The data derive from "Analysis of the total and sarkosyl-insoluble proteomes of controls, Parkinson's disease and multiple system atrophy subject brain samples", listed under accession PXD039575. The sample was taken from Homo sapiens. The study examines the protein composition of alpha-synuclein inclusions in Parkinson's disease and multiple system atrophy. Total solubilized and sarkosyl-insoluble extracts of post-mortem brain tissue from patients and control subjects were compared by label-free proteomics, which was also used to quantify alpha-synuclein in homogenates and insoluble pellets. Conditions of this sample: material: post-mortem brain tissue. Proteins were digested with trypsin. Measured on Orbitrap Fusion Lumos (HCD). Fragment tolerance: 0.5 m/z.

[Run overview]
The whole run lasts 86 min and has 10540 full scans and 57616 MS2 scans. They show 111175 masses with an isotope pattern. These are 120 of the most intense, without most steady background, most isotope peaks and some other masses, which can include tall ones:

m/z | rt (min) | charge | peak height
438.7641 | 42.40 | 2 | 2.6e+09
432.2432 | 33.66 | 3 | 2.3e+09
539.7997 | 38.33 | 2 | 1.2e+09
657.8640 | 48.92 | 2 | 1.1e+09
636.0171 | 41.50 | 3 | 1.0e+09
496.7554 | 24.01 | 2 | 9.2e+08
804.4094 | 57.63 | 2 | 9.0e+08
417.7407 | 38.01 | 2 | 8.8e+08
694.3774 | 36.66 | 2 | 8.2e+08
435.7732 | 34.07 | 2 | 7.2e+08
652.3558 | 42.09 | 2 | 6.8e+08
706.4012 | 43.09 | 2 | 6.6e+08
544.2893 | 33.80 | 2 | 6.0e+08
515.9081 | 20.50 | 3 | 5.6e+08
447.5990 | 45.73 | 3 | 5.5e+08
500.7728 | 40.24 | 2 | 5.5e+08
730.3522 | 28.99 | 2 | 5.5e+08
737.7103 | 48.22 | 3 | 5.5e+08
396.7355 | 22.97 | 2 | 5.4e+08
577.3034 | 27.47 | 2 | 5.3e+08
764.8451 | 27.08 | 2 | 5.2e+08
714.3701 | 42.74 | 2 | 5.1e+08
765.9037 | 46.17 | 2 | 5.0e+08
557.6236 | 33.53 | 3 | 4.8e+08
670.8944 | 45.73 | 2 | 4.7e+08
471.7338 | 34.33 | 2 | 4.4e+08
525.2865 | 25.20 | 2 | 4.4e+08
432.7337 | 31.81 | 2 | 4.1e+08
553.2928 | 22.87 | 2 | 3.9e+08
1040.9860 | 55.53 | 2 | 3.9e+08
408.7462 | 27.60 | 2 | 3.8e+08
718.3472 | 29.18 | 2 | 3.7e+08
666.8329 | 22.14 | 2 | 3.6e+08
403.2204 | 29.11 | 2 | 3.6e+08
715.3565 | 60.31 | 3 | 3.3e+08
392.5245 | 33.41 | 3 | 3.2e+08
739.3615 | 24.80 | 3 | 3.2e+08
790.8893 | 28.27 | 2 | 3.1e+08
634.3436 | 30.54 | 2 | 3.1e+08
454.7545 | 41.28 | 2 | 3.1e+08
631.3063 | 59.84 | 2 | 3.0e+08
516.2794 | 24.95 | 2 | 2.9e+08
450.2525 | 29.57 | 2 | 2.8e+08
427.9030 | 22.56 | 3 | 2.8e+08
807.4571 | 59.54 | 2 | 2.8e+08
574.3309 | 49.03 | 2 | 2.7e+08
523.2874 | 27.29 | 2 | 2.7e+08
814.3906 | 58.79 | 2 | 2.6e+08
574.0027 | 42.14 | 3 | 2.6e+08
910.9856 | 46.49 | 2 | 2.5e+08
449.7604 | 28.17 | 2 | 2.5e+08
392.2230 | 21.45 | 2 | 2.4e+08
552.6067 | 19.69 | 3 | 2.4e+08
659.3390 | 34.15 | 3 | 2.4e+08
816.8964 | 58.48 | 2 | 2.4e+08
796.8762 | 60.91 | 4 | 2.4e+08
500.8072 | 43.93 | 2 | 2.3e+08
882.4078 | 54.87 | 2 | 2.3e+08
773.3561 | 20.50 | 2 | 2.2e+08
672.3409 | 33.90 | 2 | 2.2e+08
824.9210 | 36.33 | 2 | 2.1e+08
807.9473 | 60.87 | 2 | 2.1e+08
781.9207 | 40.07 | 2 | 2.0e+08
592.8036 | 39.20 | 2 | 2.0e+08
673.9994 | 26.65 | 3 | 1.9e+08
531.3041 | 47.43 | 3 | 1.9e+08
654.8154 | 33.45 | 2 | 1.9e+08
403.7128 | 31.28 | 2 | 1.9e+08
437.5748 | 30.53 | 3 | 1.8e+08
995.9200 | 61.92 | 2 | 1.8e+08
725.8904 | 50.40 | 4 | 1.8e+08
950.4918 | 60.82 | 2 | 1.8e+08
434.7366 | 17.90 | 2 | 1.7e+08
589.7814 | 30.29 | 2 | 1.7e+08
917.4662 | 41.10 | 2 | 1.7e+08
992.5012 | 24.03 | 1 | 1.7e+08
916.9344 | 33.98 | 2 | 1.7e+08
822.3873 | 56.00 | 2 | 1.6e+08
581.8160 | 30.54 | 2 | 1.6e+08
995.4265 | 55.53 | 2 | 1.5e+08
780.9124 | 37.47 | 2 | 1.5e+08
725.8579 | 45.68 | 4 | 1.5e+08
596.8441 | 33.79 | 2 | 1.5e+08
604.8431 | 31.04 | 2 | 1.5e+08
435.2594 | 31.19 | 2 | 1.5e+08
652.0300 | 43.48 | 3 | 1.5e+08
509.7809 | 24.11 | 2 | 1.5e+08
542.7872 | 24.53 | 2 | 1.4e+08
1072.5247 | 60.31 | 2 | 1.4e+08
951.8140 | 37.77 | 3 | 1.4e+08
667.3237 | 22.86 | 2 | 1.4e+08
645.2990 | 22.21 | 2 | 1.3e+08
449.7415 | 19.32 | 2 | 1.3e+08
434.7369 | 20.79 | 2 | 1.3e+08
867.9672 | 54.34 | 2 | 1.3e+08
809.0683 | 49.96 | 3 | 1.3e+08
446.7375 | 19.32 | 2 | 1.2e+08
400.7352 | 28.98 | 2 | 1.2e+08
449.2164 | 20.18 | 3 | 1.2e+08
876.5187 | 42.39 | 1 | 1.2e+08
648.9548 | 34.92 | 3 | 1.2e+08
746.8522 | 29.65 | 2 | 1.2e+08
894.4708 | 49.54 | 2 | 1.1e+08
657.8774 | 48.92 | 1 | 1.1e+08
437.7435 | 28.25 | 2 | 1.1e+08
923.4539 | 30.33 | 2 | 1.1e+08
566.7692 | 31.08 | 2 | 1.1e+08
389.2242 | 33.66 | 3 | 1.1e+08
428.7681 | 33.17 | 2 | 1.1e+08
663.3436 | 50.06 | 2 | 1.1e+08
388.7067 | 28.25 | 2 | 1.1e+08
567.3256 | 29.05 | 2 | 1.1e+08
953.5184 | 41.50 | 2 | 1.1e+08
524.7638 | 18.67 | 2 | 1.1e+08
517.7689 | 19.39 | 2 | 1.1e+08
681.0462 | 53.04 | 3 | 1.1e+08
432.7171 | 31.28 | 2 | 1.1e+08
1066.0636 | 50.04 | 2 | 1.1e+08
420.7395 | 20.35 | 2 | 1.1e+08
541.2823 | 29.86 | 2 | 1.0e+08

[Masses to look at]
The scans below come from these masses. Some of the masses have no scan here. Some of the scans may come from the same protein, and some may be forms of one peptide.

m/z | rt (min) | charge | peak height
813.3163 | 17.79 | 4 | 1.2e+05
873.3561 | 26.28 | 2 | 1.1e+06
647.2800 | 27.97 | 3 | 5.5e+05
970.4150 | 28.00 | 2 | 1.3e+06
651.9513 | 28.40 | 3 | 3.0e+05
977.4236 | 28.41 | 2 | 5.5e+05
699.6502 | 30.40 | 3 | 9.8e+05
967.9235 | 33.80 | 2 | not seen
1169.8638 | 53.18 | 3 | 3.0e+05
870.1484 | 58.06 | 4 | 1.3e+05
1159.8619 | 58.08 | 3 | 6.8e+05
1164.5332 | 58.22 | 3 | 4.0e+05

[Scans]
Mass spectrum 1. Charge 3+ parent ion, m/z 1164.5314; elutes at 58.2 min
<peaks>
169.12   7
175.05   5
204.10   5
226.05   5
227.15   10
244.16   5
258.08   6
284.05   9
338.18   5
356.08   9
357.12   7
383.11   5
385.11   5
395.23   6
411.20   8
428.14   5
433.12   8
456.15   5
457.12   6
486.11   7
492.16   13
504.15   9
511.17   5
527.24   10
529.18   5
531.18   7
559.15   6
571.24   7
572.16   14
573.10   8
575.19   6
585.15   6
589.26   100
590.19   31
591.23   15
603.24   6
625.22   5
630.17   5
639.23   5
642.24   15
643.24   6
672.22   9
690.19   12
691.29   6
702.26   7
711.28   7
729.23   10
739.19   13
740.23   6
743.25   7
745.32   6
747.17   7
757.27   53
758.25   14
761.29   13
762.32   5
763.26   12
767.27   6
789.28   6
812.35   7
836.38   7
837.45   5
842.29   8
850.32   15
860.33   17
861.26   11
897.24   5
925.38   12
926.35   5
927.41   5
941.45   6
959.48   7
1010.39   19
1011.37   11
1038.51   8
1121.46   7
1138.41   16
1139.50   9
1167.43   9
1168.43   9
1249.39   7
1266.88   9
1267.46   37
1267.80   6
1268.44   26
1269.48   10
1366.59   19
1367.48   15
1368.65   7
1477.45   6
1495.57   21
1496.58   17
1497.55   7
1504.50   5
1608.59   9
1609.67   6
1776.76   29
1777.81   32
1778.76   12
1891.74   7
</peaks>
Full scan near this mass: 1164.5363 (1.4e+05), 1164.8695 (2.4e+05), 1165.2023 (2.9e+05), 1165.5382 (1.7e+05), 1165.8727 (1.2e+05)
Peak identities: 175.05 [y1], 338.18 [y2], 395.23 [y3], 492.16 [y4], 589.26 [y5], 763.26 [y6], 850.32 [y7], 1010.39 [y8], 1138.41 [y9], 1267.46 [y10], 1366.59 [y11], 1495.57 [y12], 1608.59 [y13], 1776.76 [y15], 1891.74 [y16], 1266.88 [y22^2], 244.16 [b3], 575.19 [b6], 690.19 [b7], 789.28 [b8], 860.33 [b9], 959.48 [b10], 571.24 [y5-H2O], 572.16 [y5-NH3], 745.32 [y6-H2O], 1121.46 [y9-NH3], 1249.39 [y10-H2O], 169.12 [b2-H2O], 226.05 [b3-H2O], 672.22 [b7-H2O], 842.29 [b9-H2O], 941.45 [b10-H2O], 1038.51 [b11-H2O], 1167.43 [b12-H2O], 761.29 [a8], 1168.43 [b23-H2O^2 or b12-NH3], 590.19 [y5 M+1], 691.29 [b7 M+1], 861.26 [b9 M+1], 1011.37 [y8 M+1], 1139.50 [y9 M+1], 1367.48 [y11 M+1], 1496.58 [y12 M+1], 1609.67 [y13 M+1], 1777.81 [y15 M+1]
Likeliest peptide: VSGISMDVAVPEETGQDPALEVEQC[Carbamidomethyl]SC[Propionamide]PPGYR (fairly high, 90%)
Source protein: Basement membrane-specific heparan sulfate proteoglycan core protein (HSPG2, P98160)

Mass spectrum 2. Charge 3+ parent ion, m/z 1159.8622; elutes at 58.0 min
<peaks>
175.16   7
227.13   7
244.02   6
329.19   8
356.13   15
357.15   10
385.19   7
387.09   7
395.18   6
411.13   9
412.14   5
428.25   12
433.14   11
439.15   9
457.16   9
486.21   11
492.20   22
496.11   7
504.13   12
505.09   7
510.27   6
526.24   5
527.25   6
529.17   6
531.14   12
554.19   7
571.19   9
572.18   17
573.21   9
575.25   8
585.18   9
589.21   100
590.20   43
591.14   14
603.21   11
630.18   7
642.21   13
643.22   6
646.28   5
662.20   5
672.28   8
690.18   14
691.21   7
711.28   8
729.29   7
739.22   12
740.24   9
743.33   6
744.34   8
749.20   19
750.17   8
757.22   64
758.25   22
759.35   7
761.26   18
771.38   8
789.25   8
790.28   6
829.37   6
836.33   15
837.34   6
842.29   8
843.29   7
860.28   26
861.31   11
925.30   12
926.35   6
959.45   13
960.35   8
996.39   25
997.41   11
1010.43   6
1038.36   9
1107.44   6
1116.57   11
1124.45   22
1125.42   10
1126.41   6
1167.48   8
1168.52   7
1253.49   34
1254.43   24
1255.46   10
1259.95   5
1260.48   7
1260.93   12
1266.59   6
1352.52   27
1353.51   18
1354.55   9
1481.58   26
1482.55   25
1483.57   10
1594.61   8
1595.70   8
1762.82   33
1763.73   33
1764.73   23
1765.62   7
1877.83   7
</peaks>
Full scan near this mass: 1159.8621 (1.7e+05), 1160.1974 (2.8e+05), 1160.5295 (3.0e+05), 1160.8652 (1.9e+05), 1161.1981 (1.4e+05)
Compared with scan 1, the neutral mass is about 14.01 Da lighter. Recurring here: scan 1's b7, b8, b9, b10, y1, y3, y4 and y5. Moved by the same mass: that scan's y6 to 749.20, y7 to 836.33, y8 to 996.39, y9 to 1124.45, y10 to 1253.49.
Peak identities: 175.16 [y1], 395.18 [y3], 492.20 [y4], 589.21 [y5], 749.20 [y6], 836.33 [y7], 996.39 [y8], 1124.45 [y9], 1253.49 [y10], 1352.52 [y11], 1481.58 [y12], 1594.61 [y13], 1762.82 [y15], 1877.83 [y16], 1260.48 [y22^2], 244.02 [b3], 575.25 [b6], 690.18 [b7], 789.25 [b8], 860.28 [b9], 959.45 [b10], 571.19 [y5-H2O], 572.18 [y5-NH3], 1107.44 [y9-NH3], 672.28 [b7-H2O], 771.38 [b8-H2O], 842.29 [b9-H2O], 1167.48 [b12-H2O], 329.19 [a4], 590.20 [y5 M+1], 691.21 [b7 M+1], 750.17 [y6 M+1], 837.34 [y7 M+1], 861.31 [b9 M+1], 960.35 [b10 M+1], 997.41 [y8 M+1], 1125.42 [y9 M+1], 1254.43 [y10 M+1], 1353.51 [y11 M+1], 1482.55 [y12 M+1], 1595.70 [y13 M+1], 1763.73 [y15 M+1]
Likeliest peptide: VSGISMDVAVPEETGQDPALEVEQC[Carbamidomethyl]SC[Carbamidomethyl]PPGYR (high, 99%)
Source protein: Basement membrane-specific heparan sulfate proteoglycan core protein (HSPG2, P98160)

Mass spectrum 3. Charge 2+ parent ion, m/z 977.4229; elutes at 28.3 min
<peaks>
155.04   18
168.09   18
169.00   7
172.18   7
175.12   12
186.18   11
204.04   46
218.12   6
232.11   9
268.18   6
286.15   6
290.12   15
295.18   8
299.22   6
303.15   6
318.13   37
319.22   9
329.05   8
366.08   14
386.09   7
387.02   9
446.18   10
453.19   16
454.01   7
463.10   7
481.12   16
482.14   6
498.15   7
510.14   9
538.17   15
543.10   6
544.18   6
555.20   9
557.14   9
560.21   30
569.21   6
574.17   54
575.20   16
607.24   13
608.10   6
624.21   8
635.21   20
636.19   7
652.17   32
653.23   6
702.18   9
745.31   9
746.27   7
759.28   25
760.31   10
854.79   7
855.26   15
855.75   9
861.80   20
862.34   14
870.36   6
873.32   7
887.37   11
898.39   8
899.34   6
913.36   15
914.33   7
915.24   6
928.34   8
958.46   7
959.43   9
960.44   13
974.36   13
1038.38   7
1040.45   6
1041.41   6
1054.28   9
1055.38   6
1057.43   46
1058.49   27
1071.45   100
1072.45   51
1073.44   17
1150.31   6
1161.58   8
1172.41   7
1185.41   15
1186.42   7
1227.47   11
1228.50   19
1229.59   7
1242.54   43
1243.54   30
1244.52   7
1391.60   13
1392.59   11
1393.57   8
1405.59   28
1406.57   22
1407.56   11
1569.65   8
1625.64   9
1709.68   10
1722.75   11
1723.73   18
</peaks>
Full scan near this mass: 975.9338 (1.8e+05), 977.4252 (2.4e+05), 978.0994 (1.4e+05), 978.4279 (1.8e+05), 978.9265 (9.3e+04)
Peak identities: 175.12 [y1], 303.15 [y2], 574.17 [y4], 702.18 [y5], 759.28 [y6], 887.37 [y7], 974.36 [y8], 1071.45 [y9], 1185.41 [y10], 1242.54 [y11], 1405.59 [y12], 1625.64 [y14], 1722.75 [y15], 861.80 [y15^2], 232.11 [b2], 329.05 [b3], 386.09 [b4], 286.15 [y2-NH3], 557.14 [y4-NH3], 870.36 [y7-NH3], 204.04 [a2], 855.26 [a8], 575.20 [y4 M+1], 760.31 [y6 M+1], 1072.45 [y9 M+1], 1186.42 [y10 M+1], 1243.54 [y11 M+1], 1406.57 [y12 M+1]
Likeliest peptide: C[Carbamidomethyl]APGYYGNPSQGQPC[Propionamide]QR (medium, 75%)
Source protein: Basement membrane-specific heparan sulfate proteoglycan core protein (HSPG2, P98160), if the peptide is right

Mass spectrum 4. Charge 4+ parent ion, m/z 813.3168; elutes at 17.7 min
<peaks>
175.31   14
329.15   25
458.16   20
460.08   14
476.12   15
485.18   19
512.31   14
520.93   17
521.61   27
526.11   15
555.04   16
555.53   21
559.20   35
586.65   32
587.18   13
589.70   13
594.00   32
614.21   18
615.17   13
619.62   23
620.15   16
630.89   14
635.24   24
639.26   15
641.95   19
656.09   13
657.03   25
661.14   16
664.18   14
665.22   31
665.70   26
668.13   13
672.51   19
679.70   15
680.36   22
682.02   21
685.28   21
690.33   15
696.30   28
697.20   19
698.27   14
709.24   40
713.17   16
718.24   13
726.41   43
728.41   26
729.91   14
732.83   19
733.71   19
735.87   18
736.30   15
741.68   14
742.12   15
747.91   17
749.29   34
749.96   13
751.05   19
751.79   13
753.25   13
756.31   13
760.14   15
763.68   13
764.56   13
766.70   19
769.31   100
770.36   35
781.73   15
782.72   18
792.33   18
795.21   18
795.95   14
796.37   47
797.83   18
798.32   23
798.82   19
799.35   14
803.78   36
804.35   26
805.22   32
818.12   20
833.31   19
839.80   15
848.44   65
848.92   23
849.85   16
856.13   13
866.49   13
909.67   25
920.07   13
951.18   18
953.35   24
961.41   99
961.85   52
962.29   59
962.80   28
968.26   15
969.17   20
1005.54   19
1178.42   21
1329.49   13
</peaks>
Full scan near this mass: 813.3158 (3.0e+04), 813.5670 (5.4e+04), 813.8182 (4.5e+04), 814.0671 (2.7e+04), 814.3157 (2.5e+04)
Peak identities: 329.15 [y3], 458.16 [y4], 559.20 [y5], 696.30 [y6], 833.31 [y7], 961.41 [y8], 1178.42 [y10], 769.31 [y13^2], 797.83 [y14^2], 848.44 [y15^2], 961.85 [y17^2], 753.25 [b6], 485.18 [b8^2], 1329.49 [b11], 665.22 [b11^2]
Likeliest peptide: C[Propionamide]SC[Carbamidomethyl]HGHSEAC[Carbamidomethyl]EPETGAC[Carbamidomethyl]QGC[Carbamidomethyl]QHHTEGPR (medium, 65%)
Source protein: Basement membrane-specific heparan sulfate proteoglycan core protein (HSPG2, P98160), if the peptide is right

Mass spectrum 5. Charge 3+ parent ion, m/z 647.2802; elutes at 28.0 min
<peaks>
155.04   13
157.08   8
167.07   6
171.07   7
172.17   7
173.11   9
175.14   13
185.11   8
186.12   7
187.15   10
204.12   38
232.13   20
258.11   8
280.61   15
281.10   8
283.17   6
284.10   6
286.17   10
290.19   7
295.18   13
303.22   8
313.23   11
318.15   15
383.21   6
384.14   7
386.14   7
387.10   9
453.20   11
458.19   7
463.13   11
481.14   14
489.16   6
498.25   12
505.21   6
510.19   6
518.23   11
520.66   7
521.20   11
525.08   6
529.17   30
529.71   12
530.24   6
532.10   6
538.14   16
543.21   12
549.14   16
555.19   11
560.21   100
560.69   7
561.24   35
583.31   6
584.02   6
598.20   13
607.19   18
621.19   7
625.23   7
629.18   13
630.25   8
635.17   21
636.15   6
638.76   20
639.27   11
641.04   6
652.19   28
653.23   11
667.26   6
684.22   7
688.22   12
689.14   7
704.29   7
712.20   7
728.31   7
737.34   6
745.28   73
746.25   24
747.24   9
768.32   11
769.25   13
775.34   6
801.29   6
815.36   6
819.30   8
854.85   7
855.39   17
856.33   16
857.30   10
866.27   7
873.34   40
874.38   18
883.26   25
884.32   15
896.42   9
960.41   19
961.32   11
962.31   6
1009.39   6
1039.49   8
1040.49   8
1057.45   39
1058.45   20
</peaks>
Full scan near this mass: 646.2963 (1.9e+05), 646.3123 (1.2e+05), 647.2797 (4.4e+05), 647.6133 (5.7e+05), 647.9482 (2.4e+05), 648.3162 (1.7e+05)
Peak identities: 175.14 [y1], 303.22 [y2], 463.13 [y3], 560.21 [y4], 280.61 [y4^2], 688.22 [y5], 745.28 [y6], 873.34 [y7], 960.41 [y8], 481.14 [y8^2], 1057.45 [y9], 529.17 [y9^2], 854.85 [y15^2], 386.14 [b4], 549.14 [b5], 712.20 [b6], 769.25 [b7], 598.20 [b11^2], 819.30 [b15^2], 157.08 [y1-H2O], 543.21 [y4-NH3], 728.31 [y6-NH3], 866.27 [b8-NH3], 204.12 [a2], 684.22 [a6], 232.13 [b2 or y3^2], 883.26 [b8 or b16^2], 746.25 [y6 M+1], 874.38 [y7 M+1], 961.32 [y8 M+1], 1058.45 [y9 M+1]
Likeliest peptide: C[Carbamidomethyl]APGYYGNPSQGQPC[Carbamidomethyl]QR (high, 99%)
Source protein: Basement membrane-specific heparan sulfate proteoglycan core protein (HSPG2, P98160)

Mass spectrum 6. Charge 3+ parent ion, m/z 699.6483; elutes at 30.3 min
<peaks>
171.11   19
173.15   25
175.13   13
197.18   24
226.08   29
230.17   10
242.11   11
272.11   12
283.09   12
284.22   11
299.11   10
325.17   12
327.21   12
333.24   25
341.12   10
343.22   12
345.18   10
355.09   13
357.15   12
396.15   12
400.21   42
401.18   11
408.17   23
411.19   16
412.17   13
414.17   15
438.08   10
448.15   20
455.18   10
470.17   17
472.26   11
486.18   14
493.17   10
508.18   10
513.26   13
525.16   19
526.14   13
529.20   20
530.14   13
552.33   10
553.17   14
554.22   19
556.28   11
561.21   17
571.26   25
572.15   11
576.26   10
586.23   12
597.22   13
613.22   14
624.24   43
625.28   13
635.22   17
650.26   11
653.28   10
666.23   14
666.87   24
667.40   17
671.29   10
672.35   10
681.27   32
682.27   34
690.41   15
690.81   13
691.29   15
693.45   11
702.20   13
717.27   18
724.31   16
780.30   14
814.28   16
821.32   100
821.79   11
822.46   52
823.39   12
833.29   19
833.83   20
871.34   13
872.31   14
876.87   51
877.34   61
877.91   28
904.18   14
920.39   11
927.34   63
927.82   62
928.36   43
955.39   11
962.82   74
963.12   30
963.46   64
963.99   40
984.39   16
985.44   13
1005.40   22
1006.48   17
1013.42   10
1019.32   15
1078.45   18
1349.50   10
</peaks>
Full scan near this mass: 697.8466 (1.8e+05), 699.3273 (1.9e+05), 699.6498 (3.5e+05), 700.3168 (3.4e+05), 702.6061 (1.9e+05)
Peak identities: 175.13 [y1], 333.24 [y3], 448.15 [y4], 561.21 [y5], 724.31 [y6], 821.32 [y7], 1078.45 [y9], 1349.50 [y11], 833.29 [y13^2], 877.34 [y14^2], 927.34 [y15^2], 962.82 [y16^2], 1013.42 [y17^2], 173.15 [b2], 345.18 [b4], 1019.32 [b9], 226.08 [b3-H2O], 327.21 [b4-H2O]
Likeliest peptide: ATATSC[Carbamidomethyl]RPC[Propionamide]PC[Carbamidomethyl]PYIDASR (medium, 75%)
Source protein: Basement membrane-specific heparan sulfate proteoglycan core protein (HSPG2, P98160), if the peptide is right

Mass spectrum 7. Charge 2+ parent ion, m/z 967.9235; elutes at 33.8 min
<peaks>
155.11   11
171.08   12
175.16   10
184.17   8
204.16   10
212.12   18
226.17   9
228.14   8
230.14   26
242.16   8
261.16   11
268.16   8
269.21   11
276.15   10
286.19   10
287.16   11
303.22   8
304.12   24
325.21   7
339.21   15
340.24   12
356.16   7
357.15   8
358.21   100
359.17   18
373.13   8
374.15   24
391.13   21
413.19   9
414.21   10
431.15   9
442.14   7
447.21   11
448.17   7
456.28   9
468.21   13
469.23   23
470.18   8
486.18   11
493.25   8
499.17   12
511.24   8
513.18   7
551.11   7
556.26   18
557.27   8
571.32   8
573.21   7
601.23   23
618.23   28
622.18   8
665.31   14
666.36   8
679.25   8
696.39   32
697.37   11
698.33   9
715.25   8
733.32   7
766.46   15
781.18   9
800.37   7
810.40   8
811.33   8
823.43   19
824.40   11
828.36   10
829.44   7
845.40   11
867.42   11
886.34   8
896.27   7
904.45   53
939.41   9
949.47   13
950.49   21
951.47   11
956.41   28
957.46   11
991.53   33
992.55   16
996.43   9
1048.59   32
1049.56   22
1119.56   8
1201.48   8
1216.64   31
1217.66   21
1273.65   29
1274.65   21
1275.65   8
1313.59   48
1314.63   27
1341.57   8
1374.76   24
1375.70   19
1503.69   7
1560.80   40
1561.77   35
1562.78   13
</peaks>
Peak identities: 204.16 [y2], 261.16 [y3], 358.21 [y4], 486.18 [y5], 696.39 [y7], 810.40 [y8], 867.42 [y9], 996.43 [y10], 1216.64 [y12], 1313.59 [y13], 304.12 [b2], 391.13 [b3], 551.11 [b4], 622.18 [b5], 939.41 [b8], 468.21 [y5-H2O], 469.23 [y5-NH3], 679.25 [y7-NH3], 571.32 [y11-H2O^2], 373.13 [b3-H2O], 276.15 [a2], 359.17 [y4 M+1], 470.18 [y5-NH3 M+1], 697.37 [y7 M+1], 1217.66 [y12 M+1], 1314.63 [y13 M+1]
Likeliest peptide: C[Propionamide]ESC[Carbamidomethyl]APGYEGNPIQPGGK (medium, 75%)
Source protein: Basement membrane-specific heparan sulfate proteoglycan core protein (HSPG2, P98160), if the peptide is right

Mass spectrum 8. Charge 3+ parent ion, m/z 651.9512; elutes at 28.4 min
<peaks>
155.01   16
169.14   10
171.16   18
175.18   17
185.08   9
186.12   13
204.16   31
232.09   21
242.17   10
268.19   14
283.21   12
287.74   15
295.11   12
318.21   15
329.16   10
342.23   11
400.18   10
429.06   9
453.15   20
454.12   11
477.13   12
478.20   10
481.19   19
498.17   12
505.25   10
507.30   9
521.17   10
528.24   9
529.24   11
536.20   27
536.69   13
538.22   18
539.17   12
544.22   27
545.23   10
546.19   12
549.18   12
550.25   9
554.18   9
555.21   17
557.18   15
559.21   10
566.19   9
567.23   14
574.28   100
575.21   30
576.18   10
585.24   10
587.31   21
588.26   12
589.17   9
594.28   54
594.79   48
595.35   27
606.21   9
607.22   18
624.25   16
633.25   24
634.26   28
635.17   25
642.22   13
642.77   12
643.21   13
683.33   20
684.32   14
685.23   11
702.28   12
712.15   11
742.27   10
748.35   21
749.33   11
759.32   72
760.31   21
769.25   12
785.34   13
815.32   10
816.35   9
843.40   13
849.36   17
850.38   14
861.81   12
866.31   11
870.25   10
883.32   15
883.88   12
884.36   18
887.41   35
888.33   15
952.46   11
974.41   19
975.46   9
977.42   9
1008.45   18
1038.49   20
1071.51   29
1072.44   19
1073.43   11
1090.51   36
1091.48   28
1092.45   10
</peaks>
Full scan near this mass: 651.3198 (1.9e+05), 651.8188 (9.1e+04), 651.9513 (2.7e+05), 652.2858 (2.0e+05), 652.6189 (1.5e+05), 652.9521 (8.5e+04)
Compared with scan 5, the neutral mass is about 14.01 Da heavier. Shared peaks include that scan's b5, b7 and y1. Moved by the same mass: that scan's y3 to 477.13, y4 to 574.28, y5 to 702.28, y6 to 759.32, y7 to 887.41.
Peak identities: 175.18 [y1], 477.13 [y3], 574.28 [y4], 702.28 [y5], 759.32 [y6], 887.41 [y7], 974.41 [y8], 1071.51 [y9], 536.20 [y9^2], 861.81 [y15^2], 232.09 [b2], 329.16 [b3], 549.18 [b5], 769.25 [b7], 883.32 [b8], 204.16 [a2], 575.21 [y4 M+1], 760.31 [y6 M+1], 888.33 [y7 M+1], 975.46 [y8 M+1], 1072.44 [y9 M+1]
Likeliest peptide: C[Carbamidomethyl]APGYYGNPSQGQPC[Propionamide]QR (medium, 70%)
Source protein: Basement membrane-specific heparan sulfate proteoglycan core protein (HSPG2, P98160), if the peptide is right

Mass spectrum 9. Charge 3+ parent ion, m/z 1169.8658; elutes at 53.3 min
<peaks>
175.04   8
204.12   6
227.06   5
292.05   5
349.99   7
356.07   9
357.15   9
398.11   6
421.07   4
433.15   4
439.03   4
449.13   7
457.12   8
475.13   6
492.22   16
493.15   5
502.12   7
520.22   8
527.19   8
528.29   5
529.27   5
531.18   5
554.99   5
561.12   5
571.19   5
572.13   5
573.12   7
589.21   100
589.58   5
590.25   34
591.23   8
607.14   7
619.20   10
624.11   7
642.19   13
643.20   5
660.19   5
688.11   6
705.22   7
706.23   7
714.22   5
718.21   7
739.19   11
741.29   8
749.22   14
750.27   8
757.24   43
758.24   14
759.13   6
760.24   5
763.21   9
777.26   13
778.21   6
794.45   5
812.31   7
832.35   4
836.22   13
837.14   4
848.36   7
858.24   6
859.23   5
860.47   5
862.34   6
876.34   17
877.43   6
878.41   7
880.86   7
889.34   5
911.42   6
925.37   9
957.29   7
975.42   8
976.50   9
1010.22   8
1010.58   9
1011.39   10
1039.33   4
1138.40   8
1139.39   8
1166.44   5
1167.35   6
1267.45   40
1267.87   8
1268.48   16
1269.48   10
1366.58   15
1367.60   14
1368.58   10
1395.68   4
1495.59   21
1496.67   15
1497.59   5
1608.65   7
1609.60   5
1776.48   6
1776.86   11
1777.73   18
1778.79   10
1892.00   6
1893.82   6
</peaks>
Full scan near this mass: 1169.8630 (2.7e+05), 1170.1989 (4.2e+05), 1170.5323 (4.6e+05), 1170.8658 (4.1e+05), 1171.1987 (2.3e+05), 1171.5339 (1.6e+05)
Against scan 1, the neutral mass is about 16.00 Da heavier. Recurring here: that scan's y4, y5, y9, y10, y11, y12, y13 and y15. Moved by the same mass: scan 1's b6 to 591.23, b7 to 706.23, b9 to 876.34, b10 to 975.42.
Peak identities: 175.04 [y1], 492.22 [y4], 589.21 [y5], 749.22 [y6], 836.22 [y7], 1138.40 [y9], 1267.45 [y10], 1366.58 [y11], 1495.59 [y12], 1608.65 [y13], 1776.86 [y15], 1010.58 [y17^2], 357.15 [b4], 591.23 [b6], 706.23 [b7], 876.34 [b9], 975.42 [b10], 475.13 [y4-NH3], 777.26 [a8], 848.36 [a9], 493.15 [y4 M+1], 750.27 [y6 M+1], 837.14 [y7 M+1], 877.43 [b9 M+1], 1367.60 [y11 M+1], 1496.67 [y12 M+1], 1609.60 [y13 M+1]
Likeliest peptide: VSGISM[Oxidation]DVAVPEETGQDPALEVEQC[Propionamide]SC[Carbamidomethyl]PPGYR (medium, 70%)
Source protein: Basement membrane-specific heparan sulfate proteoglycan core protein (HSPG2, P98160), if the peptide is right

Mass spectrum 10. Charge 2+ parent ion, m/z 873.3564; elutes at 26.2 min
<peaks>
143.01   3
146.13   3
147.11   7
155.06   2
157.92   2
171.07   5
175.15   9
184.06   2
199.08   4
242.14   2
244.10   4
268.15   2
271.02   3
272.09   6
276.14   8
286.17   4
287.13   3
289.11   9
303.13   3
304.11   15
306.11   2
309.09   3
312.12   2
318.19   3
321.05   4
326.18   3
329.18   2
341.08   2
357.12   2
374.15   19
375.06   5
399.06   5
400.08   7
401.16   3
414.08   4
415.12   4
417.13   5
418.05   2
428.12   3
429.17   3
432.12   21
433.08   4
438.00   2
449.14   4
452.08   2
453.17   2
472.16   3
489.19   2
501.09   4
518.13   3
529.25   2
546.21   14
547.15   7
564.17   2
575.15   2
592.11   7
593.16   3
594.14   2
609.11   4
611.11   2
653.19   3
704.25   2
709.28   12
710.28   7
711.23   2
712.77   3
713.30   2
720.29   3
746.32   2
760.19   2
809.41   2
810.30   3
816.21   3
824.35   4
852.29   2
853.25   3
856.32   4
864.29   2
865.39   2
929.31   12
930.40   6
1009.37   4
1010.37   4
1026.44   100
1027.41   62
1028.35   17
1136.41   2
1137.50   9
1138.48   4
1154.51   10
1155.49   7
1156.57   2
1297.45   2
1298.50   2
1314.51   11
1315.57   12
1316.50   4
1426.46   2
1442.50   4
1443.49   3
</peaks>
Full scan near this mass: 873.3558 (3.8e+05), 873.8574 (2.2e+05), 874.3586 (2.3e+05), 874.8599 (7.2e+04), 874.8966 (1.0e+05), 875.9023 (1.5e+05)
Peak identities: 175.15 [y1], 303.13 [y2], 374.15 [y3], 489.19 [y4], 546.21 [y5], 709.28 [y6], 929.31 [y8], 1026.44 [y9], 1154.51 [y10], 1314.51 [y11], 1442.50 [y12], 304.11 [b2], 432.12 [b3], 592.11 [b4], 720.29 [b5], 1443.49 [b12], 357.12 [y3-NH3], 472.16 [y4-NH3], 529.25 [y5-NH3], 1136.41 [y10-H2O], 1137.50 [y10-NH3], 1297.45 [y11-NH3], 414.08 [b3-H2O], 575.15 [b4-NH3], 856.32 [b7-H2O], 1426.46 [b12-NH3], 147.11 [a1], 276.14 [a2], 564.17 [a4], 375.06 [y3 M+1], 433.08 [b3 M+1], 593.16 [b4 M+1], 710.28 [y6 M+1], 930.40 [y8 M+1], 1027.41 [y9 M+1], 1138.48 [y10-NH3 M+1], 1155.49 [y10 M+1], 1298.50 [y11-NH3 M+1]
Likeliest peptide: C[Propionamide]EQC[Carbamidomethyl]QPGYYGDAQR (medium, 70%)
Source protein: Basement membrane-specific heparan sulfate proteoglycan core protein (HSPG2, P98160), if the peptide is right

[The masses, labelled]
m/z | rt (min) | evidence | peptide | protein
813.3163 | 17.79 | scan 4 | C[Propionamide]SC[Carbamidomethyl]HGHSEAC[Carbamidomethyl]EPETGAC[Carbamidomethyl]QGC[Carbamidomethyl]QHHTEGPR (uncertain) | HSPG2, if the peptide is right
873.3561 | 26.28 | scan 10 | C[Propionamide]EQC[Carbamidomethyl]QPGYYGDAQR (uncertain) | HSPG2, if the peptide is right
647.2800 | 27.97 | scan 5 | C[Carbamidomethyl]APGYYGNPSQGQPC[Carbamidomethyl]QR | HSPG2
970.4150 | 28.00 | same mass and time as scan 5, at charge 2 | C[Carbamidomethyl]APGYYGNPSQGQPC[Carbamidomethyl]QR | HSPG2
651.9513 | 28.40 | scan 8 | C[Carbamidomethyl]APGYYGNPSQGQPC[Propionamide]QR (uncertain) | HSPG2, if the peptide is right
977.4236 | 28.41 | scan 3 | C[Carbamidomethyl]APGYYGNPSQGQPC[Propionamide]QR (uncertain) | HSPG2, if the peptide is right
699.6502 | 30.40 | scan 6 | ATATSC[Carbamidomethyl]RPC[Propionamide]PC[Carbamidomethyl]PYIDASR (uncertain) | HSPG2, if the peptide is right
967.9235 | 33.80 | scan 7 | C[Propionamide]ESC[Carbamidomethyl]APGYEGNPIQPGGK (uncertain) | HSPG2, if the peptide is right
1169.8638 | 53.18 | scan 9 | VSGISM[Oxidation]DVAVPEETGQDPALEVEQC[Propionamide]SC[Carbamidomethyl]PPGYR (uncertain) | HSPG2, if the peptide is right
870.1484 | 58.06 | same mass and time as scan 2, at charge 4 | VSGISMDVAVPEETGQDPALEVEQC[Carbamidomethyl]SC[Carbamidomethyl]PPGYR | HSPG2
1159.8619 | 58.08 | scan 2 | VSGISMDVAVPEETGQDPALEVEQC[Carbamidomethyl]SC[Carbamidomethyl]PPGYR | HSPG2
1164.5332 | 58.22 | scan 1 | VSGISMDVAVPEETGQDPALEVEQC[Carbamidomethyl]SC[Propionamide]PPGYR | HSPG2

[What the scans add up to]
- Scans 1, 2 and 5: 2 peptides of Basement membrane-specific heparan sulfate proteoglycan core protein (HSPG2, P98160). These scans cover residues 1102-1133 and 1249-1265 of its 4391 residues. Scans 3, 4, 6, 7, 8, 9 and 10 may belong here too.